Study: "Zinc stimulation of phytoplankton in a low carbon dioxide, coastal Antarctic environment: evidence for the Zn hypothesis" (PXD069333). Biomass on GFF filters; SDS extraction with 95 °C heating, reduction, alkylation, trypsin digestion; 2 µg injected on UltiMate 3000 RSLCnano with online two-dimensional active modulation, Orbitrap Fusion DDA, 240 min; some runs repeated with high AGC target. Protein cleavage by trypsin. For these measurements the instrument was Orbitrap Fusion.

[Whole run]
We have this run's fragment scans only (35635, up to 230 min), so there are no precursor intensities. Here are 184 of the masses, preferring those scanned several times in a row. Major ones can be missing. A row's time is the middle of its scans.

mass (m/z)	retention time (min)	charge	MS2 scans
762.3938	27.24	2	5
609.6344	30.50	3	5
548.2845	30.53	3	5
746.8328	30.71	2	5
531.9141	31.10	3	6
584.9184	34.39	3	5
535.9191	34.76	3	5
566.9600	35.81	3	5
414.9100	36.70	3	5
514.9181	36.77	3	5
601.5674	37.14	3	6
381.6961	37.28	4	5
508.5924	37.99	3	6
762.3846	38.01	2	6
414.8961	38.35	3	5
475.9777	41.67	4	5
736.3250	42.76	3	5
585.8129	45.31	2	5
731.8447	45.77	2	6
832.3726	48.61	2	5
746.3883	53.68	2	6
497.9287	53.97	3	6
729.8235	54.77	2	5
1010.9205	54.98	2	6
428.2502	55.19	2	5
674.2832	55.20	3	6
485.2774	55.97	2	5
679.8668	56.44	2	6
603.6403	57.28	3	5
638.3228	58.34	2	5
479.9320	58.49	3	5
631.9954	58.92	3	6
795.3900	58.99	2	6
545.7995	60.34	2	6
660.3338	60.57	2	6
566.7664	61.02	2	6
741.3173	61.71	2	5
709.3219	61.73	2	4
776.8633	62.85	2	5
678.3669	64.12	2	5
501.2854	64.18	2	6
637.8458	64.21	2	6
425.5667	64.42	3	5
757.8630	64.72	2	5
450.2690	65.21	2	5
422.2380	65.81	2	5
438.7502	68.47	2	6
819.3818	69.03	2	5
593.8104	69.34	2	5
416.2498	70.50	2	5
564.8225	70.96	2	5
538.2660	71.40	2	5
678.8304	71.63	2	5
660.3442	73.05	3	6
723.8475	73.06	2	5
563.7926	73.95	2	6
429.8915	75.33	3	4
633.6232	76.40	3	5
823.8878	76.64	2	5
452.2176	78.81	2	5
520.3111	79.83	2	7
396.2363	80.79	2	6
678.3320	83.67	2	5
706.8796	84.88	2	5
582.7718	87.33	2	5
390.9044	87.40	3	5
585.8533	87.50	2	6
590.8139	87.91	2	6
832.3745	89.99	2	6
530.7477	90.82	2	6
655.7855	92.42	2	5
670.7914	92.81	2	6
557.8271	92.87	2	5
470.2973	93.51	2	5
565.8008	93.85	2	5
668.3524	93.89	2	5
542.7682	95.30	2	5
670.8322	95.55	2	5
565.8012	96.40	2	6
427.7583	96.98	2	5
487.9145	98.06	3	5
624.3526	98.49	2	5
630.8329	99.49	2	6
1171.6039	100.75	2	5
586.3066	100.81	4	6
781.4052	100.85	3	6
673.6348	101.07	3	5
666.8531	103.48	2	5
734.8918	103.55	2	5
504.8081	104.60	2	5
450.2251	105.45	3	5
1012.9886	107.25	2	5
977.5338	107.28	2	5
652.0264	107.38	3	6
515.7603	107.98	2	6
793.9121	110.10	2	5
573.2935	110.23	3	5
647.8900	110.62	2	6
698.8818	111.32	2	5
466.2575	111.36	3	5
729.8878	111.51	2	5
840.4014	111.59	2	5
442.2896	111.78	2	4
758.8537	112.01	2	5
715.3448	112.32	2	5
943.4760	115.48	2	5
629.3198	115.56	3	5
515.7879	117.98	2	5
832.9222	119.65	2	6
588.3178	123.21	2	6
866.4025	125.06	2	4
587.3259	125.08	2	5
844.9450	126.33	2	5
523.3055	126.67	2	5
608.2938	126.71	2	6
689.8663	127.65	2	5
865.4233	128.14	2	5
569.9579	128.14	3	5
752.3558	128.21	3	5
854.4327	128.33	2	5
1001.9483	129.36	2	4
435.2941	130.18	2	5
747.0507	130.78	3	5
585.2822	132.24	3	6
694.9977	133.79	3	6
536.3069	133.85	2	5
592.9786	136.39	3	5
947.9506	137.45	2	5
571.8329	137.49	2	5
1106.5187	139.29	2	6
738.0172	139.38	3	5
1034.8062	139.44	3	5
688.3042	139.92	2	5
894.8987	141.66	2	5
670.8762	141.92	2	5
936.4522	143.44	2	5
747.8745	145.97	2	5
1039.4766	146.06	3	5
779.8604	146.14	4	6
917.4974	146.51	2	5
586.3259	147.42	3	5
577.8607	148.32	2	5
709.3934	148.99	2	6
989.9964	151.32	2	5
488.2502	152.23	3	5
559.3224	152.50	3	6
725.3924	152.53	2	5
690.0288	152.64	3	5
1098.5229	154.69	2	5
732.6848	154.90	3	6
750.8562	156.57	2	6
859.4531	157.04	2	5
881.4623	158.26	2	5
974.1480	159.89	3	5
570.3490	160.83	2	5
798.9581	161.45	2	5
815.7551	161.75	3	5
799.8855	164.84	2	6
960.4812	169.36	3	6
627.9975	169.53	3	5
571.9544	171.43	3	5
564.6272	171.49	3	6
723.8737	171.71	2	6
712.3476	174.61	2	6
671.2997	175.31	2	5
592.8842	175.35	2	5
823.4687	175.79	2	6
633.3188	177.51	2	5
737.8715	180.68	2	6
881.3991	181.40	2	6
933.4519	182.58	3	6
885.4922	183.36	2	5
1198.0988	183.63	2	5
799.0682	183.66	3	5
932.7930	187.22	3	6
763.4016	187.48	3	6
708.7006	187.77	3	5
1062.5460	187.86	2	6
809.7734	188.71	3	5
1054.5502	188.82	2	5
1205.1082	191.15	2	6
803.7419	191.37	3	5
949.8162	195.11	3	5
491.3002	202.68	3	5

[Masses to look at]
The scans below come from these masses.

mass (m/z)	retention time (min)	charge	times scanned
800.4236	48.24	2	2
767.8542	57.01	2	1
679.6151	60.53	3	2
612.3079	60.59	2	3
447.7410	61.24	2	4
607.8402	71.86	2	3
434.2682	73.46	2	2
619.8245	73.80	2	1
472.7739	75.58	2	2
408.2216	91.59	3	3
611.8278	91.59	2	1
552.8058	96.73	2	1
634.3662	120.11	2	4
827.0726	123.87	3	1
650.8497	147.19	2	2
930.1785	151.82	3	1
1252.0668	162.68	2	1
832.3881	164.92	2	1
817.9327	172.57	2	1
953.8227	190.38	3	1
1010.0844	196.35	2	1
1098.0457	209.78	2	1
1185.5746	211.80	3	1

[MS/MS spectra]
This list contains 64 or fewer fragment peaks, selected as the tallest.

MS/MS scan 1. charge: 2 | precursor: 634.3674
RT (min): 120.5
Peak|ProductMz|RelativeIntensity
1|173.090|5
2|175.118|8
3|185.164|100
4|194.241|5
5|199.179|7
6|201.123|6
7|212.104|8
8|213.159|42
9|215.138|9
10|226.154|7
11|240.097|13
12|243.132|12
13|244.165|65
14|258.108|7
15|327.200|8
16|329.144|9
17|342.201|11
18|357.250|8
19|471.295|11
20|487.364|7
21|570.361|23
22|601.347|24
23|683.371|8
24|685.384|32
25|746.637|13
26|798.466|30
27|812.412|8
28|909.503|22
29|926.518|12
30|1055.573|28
Fragment annotation:
a2 185.164
b2 213.159
int LE-CO 215.138
y2-H2O 226.154
int EQ-H2O 240.097
int LE 243.132
y2 244.165
int EQ 258.108
int VNL 327.200
int DVN 329.144
b3 342.201
y3 357.250
y4 471.295
y5 570.361
y6 685.384
y7 798.466
y8-NH3 909.503
y8 926.518
y9 1055.573
Likeliest peptide: VLEQLDVNLPK - firm, 99%

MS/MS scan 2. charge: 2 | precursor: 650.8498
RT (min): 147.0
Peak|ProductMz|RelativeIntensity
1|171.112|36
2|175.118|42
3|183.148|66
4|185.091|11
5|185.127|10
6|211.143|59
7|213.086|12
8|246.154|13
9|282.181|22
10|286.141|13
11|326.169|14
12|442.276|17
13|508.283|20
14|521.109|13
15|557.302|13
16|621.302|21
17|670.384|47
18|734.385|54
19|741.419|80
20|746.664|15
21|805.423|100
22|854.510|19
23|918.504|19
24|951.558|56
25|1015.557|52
Fragment annotation:
b2 171.112
y1 175.118
int PL-CO 183.148
int DP-CO 185.091
int LA 185.127
int PL 211.143
int DP 213.086
y2 246.154
int PLA 282.181
b3 286.141
int IDP 326.169
y4-CH4SO 442.276
y9(2+) 508.283
y5-CH4SO 557.302
y5 621.302
y6-CH4SO 670.384
y6 734.385
y7-CH4SO 741.419
y7 805.423
y8-CH4SO 854.510
y8 918.504
y9-CH4SO 951.558
y9 1015.557
Likeliest peptide: GIDPLALDM(ox)LAR - firm, 99%

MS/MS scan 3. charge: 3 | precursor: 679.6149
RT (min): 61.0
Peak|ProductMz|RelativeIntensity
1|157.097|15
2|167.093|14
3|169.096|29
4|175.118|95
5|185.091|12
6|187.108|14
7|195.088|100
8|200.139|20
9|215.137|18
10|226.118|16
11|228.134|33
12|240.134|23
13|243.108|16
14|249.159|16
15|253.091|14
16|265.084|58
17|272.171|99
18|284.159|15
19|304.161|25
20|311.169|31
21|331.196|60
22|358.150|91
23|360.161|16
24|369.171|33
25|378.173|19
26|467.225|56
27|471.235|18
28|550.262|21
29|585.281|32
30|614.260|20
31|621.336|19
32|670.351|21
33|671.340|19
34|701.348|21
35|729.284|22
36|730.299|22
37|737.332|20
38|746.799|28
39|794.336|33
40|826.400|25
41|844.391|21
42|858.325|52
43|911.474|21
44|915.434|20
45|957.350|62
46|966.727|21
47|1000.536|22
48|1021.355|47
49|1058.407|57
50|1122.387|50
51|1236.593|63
Fragment annotation:
a2 167.093
y1 175.118
b2 195.088
y2 304.161
b3 358.150
y3 467.225
y4-CH4SO 550.262
y4 614.260
y5 729.284
y6 858.325
Likeliest peptide: GHYFNVTAGTMEDM(ox)YER - good, 90%

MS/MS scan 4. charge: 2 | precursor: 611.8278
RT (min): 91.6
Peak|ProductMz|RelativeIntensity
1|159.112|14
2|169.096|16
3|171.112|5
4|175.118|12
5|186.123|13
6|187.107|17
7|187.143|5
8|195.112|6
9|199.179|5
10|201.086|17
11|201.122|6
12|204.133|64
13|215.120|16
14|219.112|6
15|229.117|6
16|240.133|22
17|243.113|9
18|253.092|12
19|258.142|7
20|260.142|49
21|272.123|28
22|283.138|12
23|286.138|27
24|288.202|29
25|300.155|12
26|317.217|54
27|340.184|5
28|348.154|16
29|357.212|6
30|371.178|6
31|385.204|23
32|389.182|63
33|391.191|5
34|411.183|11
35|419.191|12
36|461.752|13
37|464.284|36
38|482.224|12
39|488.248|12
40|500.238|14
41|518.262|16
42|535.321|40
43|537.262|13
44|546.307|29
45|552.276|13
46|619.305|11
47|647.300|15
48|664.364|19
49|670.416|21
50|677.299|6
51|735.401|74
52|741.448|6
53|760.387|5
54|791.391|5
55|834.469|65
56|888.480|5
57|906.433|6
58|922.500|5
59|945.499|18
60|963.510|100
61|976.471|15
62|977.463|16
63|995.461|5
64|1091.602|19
Fragment annotation:
int VA 171.112
y2-H2O 186.123
y2-NH3 187.107
int AE 201.086
int EV-CO 201.122
y2 204.133
int AF 219.112
int EV 229.117
int KE-H2O 240.133
b2-NH3 243.113
int KE 258.142
b2 260.142
int AEA 272.123
int EVA 300.155
y3 317.217
int EAF 348.154
int KEV 357.212
b3 389.182
int AEAF 419.191
y4 464.284
b4 488.248
y5 535.321
y10(2+) 546.307
y6 664.364
y7 735.401
y8 834.469
b8 906.433
y9-H2O 945.499
y9 963.510
y10 1091.602
Likeliest peptide: MKEVAEAFLGK - firm, 99%

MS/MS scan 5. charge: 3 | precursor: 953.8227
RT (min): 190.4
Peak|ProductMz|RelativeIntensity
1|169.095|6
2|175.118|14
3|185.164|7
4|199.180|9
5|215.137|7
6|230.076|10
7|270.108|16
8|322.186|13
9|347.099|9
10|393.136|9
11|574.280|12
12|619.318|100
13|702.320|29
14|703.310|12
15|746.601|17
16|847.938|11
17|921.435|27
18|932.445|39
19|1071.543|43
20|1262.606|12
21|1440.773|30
Fragment annotation:
int PA 169.095
y1 175.118
a2 199.180
int DN 230.076
int PGD 270.108
y2 322.186
int DNY 393.136
y8 932.445
y20(2+) 1071.543
y13 1440.773
Likeliest peptide: LLDNYVPGDIGFDPLGLKPTDPAEFR - tentative, 60%

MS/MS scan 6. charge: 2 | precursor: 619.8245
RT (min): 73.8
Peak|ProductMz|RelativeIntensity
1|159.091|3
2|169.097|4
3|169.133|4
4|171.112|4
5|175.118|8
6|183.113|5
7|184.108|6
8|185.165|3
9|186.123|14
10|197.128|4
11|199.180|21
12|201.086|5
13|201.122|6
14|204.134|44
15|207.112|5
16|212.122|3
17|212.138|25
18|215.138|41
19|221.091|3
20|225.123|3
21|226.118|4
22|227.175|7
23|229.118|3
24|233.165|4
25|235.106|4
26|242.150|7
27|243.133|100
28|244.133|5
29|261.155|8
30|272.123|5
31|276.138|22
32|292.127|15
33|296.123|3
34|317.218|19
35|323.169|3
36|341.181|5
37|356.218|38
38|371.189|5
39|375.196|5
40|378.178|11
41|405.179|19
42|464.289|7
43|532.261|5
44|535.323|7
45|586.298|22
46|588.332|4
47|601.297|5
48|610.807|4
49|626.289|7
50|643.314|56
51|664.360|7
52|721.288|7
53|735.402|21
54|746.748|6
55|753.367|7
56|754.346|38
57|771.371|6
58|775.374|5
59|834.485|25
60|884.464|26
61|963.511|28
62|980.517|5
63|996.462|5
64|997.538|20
Relative to scan 4, the neutral mass is about 15.99 Da heavier. Shared peaks include scan 4's y2, y3, y4, y5, y6, y7 and y9. Moved by the same mass: that scan's b2 to 276.138, b3 to 405.179.
Fragment annotation:
y2-H2O 186.123
y2 204.134
b2-CH4SO 212.138
int AEA 272.123
b2 276.138
y3 317.218
b3-CH4SO 341.181
int VAEA 371.189
b3 405.179
y4 464.289
y5 535.323
y6 664.360
y7 735.402
b7 775.374
y9 963.511
Likeliest peptide: M(ox)KEVAEAFLGK - firm, 99%
Likely also present: IELLQGPNNNK/2 at m/z 620.34, with b2 243.133, y2 261.155, b3 356.218, y3 375.196, y6 643.314, y7 771.371, y9 997.538

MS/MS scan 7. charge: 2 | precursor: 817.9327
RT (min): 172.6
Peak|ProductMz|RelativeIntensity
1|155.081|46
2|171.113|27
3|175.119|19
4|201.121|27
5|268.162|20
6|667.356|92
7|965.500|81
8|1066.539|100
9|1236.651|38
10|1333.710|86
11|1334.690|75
Fragment annotation:
int PG 155.081
b2 171.113
y1 175.119
int IS 201.121
y12(2+) 667.356
y8 965.500
y9 1066.539
y11 1236.651
y12 1333.710
Likeliest peptide: GLMPGLTFSNELISR - good, 90%

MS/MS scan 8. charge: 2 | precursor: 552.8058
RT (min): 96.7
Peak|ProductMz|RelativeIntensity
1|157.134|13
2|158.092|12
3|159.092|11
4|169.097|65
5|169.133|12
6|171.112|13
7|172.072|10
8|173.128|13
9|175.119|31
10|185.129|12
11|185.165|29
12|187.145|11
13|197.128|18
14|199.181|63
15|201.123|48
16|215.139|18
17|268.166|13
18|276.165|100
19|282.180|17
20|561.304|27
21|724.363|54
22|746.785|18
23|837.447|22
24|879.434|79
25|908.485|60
Fragment annotation:
int AL-CO 157.134
y1-NH3 158.092
int PA 169.097
a2 169.133
int GI 171.112
y1 175.119
int AL 185.129
b2 197.128
b3 268.166
y2 276.165
int PAL 282.180
y5 561.304
y6 724.363
y7 837.447
y8 908.485
Likeliest peptide: VPALYGIDTR - firm, 99%

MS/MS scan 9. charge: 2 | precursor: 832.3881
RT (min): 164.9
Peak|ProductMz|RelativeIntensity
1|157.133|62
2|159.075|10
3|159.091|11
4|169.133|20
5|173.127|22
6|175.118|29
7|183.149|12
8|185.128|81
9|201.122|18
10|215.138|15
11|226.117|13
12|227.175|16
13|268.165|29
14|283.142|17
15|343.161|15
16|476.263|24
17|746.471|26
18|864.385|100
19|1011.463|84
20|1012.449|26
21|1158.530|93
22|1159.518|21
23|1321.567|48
Fragment annotation:
a2 157.133
int AS 159.075
y1 175.118
b2 185.128
y4 476.263
y8 864.385
y10 1158.530
Likeliest peptide: ALASYFFGSEDAMVR - good, 90%

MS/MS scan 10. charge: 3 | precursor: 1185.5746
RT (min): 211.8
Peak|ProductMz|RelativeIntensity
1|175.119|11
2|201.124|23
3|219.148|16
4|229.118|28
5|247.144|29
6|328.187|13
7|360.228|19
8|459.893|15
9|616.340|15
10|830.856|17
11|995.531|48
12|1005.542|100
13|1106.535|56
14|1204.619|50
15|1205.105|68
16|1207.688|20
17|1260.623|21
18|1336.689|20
Fragment annotation:
y1 175.119
a2 201.124
b2 229.118
b3 328.187
y5 616.340
y8 995.531
y20(2+) 1106.535
y22(2+) 1204.619
y10 1207.688
y23-NH3(2+) 1260.623
Likeliest peptide: EVVAAAM(ox)ESNEPVGEEGVEGAFELVHEIAEQIR - good, 90%

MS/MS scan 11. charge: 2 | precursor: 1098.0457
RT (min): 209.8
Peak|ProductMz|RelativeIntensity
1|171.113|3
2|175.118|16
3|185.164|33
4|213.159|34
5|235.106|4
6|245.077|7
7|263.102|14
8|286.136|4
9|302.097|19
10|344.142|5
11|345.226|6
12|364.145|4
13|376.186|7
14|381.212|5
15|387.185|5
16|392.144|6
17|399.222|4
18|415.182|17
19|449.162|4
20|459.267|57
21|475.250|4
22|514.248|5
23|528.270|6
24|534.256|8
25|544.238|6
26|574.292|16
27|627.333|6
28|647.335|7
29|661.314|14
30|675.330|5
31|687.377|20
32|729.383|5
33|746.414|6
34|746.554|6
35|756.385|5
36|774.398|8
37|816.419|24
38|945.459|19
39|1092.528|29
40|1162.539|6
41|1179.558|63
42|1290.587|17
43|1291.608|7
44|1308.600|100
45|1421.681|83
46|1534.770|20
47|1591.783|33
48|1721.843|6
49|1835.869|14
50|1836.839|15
Fragment annotation:
int GL 171.113
y1 175.118
a2 185.164
b2 213.159
int SF 235.106
int DE 245.077
int FD 263.102
int DEG 302.097
y3 345.226
int LFD 376.186
int FDE 392.144
int DEGL 415.182
int FDEG 449.162
y4 459.267
b4 475.250
y5 574.292
b6 661.314
y6 687.377
b7-H2O 756.385
b7 774.398
y7 816.419
y8 945.459
y9 1092.528
y10-NH3 1162.539
y10 1179.558
y11-H2O 1290.587
y11 1308.600
y12 1421.681
y13 1534.770
y14 1591.783
y16 1835.869
Likeliest peptide: VLFDEGLIESFEELDNGLR - fair, 75%

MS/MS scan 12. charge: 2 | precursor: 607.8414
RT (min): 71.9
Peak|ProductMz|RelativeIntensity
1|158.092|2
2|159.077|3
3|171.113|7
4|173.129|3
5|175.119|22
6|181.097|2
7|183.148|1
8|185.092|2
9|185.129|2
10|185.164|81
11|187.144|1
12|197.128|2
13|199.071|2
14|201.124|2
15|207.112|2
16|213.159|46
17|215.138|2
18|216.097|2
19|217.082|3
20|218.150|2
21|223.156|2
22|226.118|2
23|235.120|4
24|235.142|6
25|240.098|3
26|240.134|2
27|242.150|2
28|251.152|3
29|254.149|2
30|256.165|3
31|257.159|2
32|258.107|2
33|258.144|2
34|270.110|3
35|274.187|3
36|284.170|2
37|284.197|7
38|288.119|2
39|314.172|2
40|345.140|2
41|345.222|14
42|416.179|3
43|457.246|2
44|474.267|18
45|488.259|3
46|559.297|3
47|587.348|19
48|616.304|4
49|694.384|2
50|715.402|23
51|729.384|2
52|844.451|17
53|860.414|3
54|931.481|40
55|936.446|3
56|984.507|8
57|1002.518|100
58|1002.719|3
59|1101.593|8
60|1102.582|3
Fragment annotation:
y1-NH3 158.092
int AS 159.077
int VA 171.113
y1 175.119
a2 185.164
int SE-H2O 199.071
b2 213.159
int SE 217.082
int EQ-H2O 240.098
int VAS-H2O 240.134
int QI 242.150
y2-NH3 257.159
int EQ 258.107
int VAS 258.144
int ASE-H2O 270.110
y2 274.187
b3 284.197
int ASE 288.119
int IEA 314.172
int SEQ 345.140
y3 345.222
int ASEQ 416.179
y4-NH3 457.246
y4 474.267
y5 587.348
y6 715.402
y7 844.451
y8 931.481
y9-H2O 984.507
y9 1002.518
y10 1101.593
Likeliest peptide: LVASEQIEAVR - firm, 99%

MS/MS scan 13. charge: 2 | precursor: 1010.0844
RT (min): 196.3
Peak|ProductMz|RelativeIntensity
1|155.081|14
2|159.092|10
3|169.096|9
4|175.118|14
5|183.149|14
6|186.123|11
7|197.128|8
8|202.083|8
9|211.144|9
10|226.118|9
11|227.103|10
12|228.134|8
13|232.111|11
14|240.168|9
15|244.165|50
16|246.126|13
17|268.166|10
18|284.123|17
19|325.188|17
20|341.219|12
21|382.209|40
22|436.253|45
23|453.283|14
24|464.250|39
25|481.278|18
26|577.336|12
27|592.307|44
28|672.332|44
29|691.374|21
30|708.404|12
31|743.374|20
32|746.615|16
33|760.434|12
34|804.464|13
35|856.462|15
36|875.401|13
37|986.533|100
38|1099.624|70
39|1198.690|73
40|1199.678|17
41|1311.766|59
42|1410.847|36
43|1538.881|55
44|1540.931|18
Fragment annotation:
b2 155.081
int AP 169.096
int PL-CO 183.149
int PL 211.144
int PE 227.103
int LN 228.134
a3 240.168
y2 244.165
b3 268.166
int PEG 284.123
int PLN 325.188
int GAVL 341.219
b4 382.209
a5 453.283
b5-NH3 464.250
b5 481.278
b7-NH3 592.307
int PEGFQL 672.332
b8-NH3 691.374
b8 708.404
y7 760.434
b9-NH3 804.464
y9 986.533
y10 1099.624
y11 1198.690
y12 1311.766
y13 1410.847
y15 1538.881
Likeliest peptide: GPLNVGAVLVLPEGFQLAPK - firm, 99%

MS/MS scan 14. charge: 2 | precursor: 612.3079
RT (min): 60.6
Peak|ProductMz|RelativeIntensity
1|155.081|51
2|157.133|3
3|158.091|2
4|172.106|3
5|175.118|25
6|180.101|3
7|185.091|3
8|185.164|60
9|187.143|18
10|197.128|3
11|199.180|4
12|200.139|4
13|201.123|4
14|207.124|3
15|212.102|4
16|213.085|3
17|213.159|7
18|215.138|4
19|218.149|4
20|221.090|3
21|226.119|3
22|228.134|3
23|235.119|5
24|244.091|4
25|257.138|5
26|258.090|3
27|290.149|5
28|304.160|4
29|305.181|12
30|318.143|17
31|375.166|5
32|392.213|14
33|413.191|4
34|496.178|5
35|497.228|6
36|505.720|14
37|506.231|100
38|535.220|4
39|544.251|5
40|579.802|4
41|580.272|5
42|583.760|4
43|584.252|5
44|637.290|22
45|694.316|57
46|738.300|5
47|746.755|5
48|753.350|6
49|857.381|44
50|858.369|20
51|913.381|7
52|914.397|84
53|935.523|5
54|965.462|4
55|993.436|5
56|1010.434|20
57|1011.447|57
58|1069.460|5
Fragment annotation:
int PG 155.081
a2 185.164
y2-H2O 200.139
y2-NH3 201.123
b2 213.159
y2 218.149
int GY 221.090
y3 305.181
int PGY 318.143
int PGYG 375.166
y4 392.213
y11-H2O(2+) 497.228
y11(2+) 506.231
y6 580.272
y7 637.290
y8 694.316
y9 857.381
y10 914.397
y11-H2O 993.436
y11 1011.447
Likeliest peptide: VIPGYGGGMSSAK - firm, 99%

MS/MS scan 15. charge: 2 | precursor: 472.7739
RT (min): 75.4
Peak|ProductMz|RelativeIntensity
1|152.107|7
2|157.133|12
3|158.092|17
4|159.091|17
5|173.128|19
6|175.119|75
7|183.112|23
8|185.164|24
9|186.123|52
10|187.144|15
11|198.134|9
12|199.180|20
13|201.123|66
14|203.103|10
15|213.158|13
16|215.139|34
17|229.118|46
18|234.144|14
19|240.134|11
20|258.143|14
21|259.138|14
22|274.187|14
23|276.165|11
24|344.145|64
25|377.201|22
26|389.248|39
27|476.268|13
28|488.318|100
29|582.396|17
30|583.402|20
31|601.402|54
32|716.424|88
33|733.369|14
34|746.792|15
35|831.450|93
Fragment annotation:
y1-NH3 158.092
y1 175.119
int IV-CO 185.164
int LT-CO 187.144
a2 201.123
int IV 213.158
int LT 215.139
b2 229.118
y2-NH3 259.138
y2 276.165
b3 344.145
y3 389.248
y4 488.318
y5 601.402
y6 716.424
y7 831.450
Likeliest peptide: IDDIVLTR - firm, 99%

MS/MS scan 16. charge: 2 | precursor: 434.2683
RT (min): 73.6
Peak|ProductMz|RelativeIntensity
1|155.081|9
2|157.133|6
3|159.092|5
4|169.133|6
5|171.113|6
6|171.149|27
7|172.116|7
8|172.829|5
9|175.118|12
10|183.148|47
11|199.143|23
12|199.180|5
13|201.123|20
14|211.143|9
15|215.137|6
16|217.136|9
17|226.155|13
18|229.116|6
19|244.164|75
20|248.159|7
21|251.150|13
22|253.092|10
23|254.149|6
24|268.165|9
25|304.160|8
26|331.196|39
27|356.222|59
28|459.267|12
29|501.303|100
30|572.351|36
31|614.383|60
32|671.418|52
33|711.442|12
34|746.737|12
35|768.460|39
Fragment annotation:
int GP 155.081
int LG 171.113
int PL-CO 183.148
int LS 201.123
int PL 211.143
a3 226.155
y2 244.164
b3 254.149
int GPL 268.165
y3 331.196
y7(2+) 356.222
y5 501.303
y6 614.383
y7 711.442
y8 768.460
Likeliest peptide: VGPLGLSPK - firm, 99%

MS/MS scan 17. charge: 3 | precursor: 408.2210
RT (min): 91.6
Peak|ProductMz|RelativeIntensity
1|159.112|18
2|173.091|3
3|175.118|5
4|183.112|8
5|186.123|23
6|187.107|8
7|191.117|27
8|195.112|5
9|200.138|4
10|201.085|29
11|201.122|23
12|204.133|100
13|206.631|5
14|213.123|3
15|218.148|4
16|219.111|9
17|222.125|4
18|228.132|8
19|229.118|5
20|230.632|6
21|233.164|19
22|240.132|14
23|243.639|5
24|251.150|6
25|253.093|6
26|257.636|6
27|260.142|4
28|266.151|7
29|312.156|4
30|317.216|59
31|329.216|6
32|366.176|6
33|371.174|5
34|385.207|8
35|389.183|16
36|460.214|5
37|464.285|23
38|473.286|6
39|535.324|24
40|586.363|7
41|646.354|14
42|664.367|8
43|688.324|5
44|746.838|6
Same neutral mass as scan 4, at another charge and at about the same time. Shared peaks include scan 4's b2, b3, y2, y3, y4, y5 and y6.
Fragment annotation:
y3(2+) 159.112
int AE-CO 173.091
y2-H2O 186.123
y2-NH3 187.107
int AF-CO 191.117
int AE 201.085
int EV-CO 201.122
y2 204.133
int AF 219.111
int EV 229.118
b2 260.142
y3 317.216
b3-H2O 371.174
b3 389.183
y4 464.285
y5 535.324
y6-H2O 646.354
y6 664.367
b6 688.324
Likeliest peptide: MKEVAEAFLGK - firm, 99%

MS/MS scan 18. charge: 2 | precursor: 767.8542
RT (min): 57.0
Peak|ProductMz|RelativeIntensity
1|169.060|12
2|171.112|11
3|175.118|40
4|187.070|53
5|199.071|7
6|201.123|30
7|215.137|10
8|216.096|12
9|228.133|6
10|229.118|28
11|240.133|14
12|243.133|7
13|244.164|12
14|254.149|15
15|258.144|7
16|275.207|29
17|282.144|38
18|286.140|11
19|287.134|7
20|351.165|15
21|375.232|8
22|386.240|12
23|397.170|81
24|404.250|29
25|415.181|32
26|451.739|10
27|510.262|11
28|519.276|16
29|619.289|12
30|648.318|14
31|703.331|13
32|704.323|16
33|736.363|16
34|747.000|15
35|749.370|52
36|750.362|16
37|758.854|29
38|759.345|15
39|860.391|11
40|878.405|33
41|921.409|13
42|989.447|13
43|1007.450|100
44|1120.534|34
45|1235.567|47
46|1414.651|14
Fragment annotation: none made
Likeliest peptide: unidentified

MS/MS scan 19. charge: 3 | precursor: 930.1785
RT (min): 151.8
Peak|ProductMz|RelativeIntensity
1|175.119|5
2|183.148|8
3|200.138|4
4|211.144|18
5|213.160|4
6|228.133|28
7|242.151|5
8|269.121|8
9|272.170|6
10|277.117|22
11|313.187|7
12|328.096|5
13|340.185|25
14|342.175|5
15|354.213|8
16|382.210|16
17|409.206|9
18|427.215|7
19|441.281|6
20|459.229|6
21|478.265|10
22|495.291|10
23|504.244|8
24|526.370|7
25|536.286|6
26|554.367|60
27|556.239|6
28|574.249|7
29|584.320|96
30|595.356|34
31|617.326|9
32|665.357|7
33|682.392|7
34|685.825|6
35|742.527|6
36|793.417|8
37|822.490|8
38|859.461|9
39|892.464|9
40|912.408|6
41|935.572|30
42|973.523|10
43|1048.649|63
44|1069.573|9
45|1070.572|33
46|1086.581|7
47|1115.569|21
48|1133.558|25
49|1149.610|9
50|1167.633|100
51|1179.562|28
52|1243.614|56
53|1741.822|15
Fragment annotation:
int IP-CO 183.148
b2 200.138
int IP 211.144
int NI 228.133
int QL 242.151
int PGN 269.121
int AQL 313.187
int PLE 340.185
int VNQ 342.175
int IPGN 382.210
int PLES 427.215
b4 441.281
y9-H2O(2+) 478.265
int PGNIL 495.291
a5 526.370
b5 554.367
int PLESM(ox) 574.249
y11(2+) 584.320
y5 617.326
b8 822.490
b9 935.572
y9 973.523
b10 1048.649
y20(2+) 1069.573
y10 1070.572
y11-H2O 1149.610
y11 1167.633
Likeliest peptide: KAQLIPGNILPLESM(ox)PPGTVVNQVEK - good, 90%

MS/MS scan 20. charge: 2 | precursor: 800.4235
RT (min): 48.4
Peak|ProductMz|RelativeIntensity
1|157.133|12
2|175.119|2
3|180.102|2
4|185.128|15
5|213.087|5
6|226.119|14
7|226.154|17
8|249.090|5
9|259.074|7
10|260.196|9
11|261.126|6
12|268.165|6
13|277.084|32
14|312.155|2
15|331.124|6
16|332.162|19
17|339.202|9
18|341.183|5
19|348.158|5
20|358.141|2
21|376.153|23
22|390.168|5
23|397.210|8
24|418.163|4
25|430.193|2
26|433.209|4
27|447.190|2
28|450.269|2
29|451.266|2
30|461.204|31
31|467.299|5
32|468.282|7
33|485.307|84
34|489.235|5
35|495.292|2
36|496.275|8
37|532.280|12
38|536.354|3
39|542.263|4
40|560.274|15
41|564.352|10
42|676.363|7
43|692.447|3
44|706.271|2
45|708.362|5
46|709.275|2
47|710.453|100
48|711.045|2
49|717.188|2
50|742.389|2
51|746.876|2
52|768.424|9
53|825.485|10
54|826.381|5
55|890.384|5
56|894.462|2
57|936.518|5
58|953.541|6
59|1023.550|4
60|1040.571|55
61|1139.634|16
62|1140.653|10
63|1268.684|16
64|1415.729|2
Fragment annotation:
a2 157.133
b2 185.128
int DP 213.087
int PQ 226.119
int PK 226.154
int M(ox)E-CO 249.090
int M(ox)E-H2O 259.074
y2 260.196
int LM(ox) 261.126
b3-CH4SO 268.165
int M(ox)E 277.084
int SQD 331.124
b3 332.162
int PQI 339.202
int DPK 341.183
int M(ox)EV-H2O 358.141
int M(ox)EV 376.153
int LM(ox)E 390.168
b4-CH4SO 397.210
int VSQD 430.193
a4 433.209
int PKPQ 451.266
b4 461.204
y4-H2O 467.299
y4-NH3 468.282
y4 485.307
int LM(ox)EV 489.235
b5-CH4SO 496.275
a5 532.280
b5-H2O 542.263
b5 560.274
int PKPQI 564.352
y12-CH4SO(2+) 676.363
y12(2+) 708.362
y6 710.453
precursor-CH4SO(2+) 768.424
y7 825.485
b8 890.384
y8-NH3 936.518
y8 953.541
y9-NH3 1023.550
y9 1040.571
y10 1139.634
y11 1268.684
y12 1415.729
Likeliest peptide: ALM(ox)EVSQDPKPQIK - firm, 99%

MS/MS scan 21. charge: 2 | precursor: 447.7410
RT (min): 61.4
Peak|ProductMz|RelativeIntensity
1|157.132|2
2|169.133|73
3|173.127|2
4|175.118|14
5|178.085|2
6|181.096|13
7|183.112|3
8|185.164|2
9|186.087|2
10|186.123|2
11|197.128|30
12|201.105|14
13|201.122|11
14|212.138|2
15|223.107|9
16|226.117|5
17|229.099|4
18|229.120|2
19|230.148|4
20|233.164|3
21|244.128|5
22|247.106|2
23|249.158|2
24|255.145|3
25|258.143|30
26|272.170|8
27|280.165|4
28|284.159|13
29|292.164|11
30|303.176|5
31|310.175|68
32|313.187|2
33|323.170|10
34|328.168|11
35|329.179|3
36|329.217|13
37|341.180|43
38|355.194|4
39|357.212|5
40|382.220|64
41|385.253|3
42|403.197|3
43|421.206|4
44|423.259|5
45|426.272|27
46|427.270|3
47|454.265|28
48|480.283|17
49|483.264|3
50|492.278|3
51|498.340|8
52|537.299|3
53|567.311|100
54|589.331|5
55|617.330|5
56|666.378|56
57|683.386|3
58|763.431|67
Fragment annotation:
int PV-CO 169.133
int PV 197.128
a2 201.105
int VSG-H2O 226.117
b2 229.099
int VSG 244.128
int SGI 258.143
y5(2+) 284.159
y2-H2O 292.164
y2 310.175
b3 328.168
int PVSG 341.180
int VSGI 357.212
y7(2+) 382.220
int SGIY 421.206
y3 423.259
int PVSGI 454.265
y4 480.283
y5 567.311
int PVSGIY 617.330
y6 666.378
y7 763.431
Likeliest peptide: MPVSGIYK - firm, 99%

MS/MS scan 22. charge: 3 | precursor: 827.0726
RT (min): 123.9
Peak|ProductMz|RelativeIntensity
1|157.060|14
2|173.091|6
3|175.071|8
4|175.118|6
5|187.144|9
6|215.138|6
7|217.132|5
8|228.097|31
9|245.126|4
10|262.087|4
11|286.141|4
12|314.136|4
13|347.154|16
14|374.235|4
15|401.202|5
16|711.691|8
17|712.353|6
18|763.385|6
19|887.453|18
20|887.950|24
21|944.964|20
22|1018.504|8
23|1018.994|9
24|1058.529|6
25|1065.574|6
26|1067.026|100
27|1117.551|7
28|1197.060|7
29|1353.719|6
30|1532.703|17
Fragment annotation:
b2-H2O 157.060
int AT 173.091
b2 175.071
y1 175.118
b3-H2O 228.097
y2-NH3 245.126
b4 347.154
y14(2+) 887.453
y14(2+) 13C 887.950
y15(2+) 944.964
y16(2+) 1018.504
y9 1065.574
y17(2+) 1067.026
y18(2+) 1117.551
Likeliest peptide: SSATPFDNYQFRPIEEHVVSR - good, 90%

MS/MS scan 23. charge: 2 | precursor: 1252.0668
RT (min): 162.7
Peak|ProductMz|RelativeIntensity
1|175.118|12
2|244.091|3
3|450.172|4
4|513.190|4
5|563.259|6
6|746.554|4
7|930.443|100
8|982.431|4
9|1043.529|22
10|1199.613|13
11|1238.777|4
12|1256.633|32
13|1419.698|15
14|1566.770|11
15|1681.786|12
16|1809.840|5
Fragment annotation:
y1 175.118
int QD 244.091
y3 450.172
b5-H2O 513.190
y4 563.259
y8 930.443
y9 1043.529
y11 1199.613
y12 1256.633
y13 1419.698
y14 1566.770
y15 1681.786
y16 1809.840
Likeliest peptide: EEANSYQDFYGGVIPGNVLC(cam)DR - firm, 99%

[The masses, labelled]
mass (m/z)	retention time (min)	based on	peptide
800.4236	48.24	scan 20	ALM(ox)EVSQDPKPQIK
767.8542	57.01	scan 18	unknown
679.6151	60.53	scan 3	GHYFNVTAGTMEDM(ox)YER
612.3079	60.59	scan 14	VIPGYGGGMSSAK
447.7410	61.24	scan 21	MPVSGIYK
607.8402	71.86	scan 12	LVASEQIEAVR
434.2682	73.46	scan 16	VGPLGLSPK
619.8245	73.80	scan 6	M(ox)KEVAEAFLGK
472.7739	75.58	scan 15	IDDIVLTR
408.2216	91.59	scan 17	MKEVAEAFLGK
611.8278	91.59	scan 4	MKEVAEAFLGK
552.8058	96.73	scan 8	VPALYGIDTR
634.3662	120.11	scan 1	VLEQLDVNLPK
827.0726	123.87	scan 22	SSATPFDNYQFRPIEEHVVSR
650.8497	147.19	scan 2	GIDPLALDM(ox)LAR
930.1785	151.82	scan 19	KAQLIPGNILPLESM(ox)PPGTVVNQVEK
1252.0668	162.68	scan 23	EEANSYQDFYGGVIPGNVLC(cam)DR
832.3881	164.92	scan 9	ALASYFFGSEDAMVR
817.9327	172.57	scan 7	GLMPGLTFSNELISR
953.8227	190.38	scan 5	LLDNYVPGDIGFDPLGLKPTDPAEFR (uncertain)
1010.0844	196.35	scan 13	GPLNVGAVLVLPEGFQLAPK
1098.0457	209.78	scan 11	VLFDEGLIESFEELDNGLR (uncertain)
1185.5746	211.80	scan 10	EVVAAAM(ox)ESNEPVGEEGVEGAFELVHEIAEQIR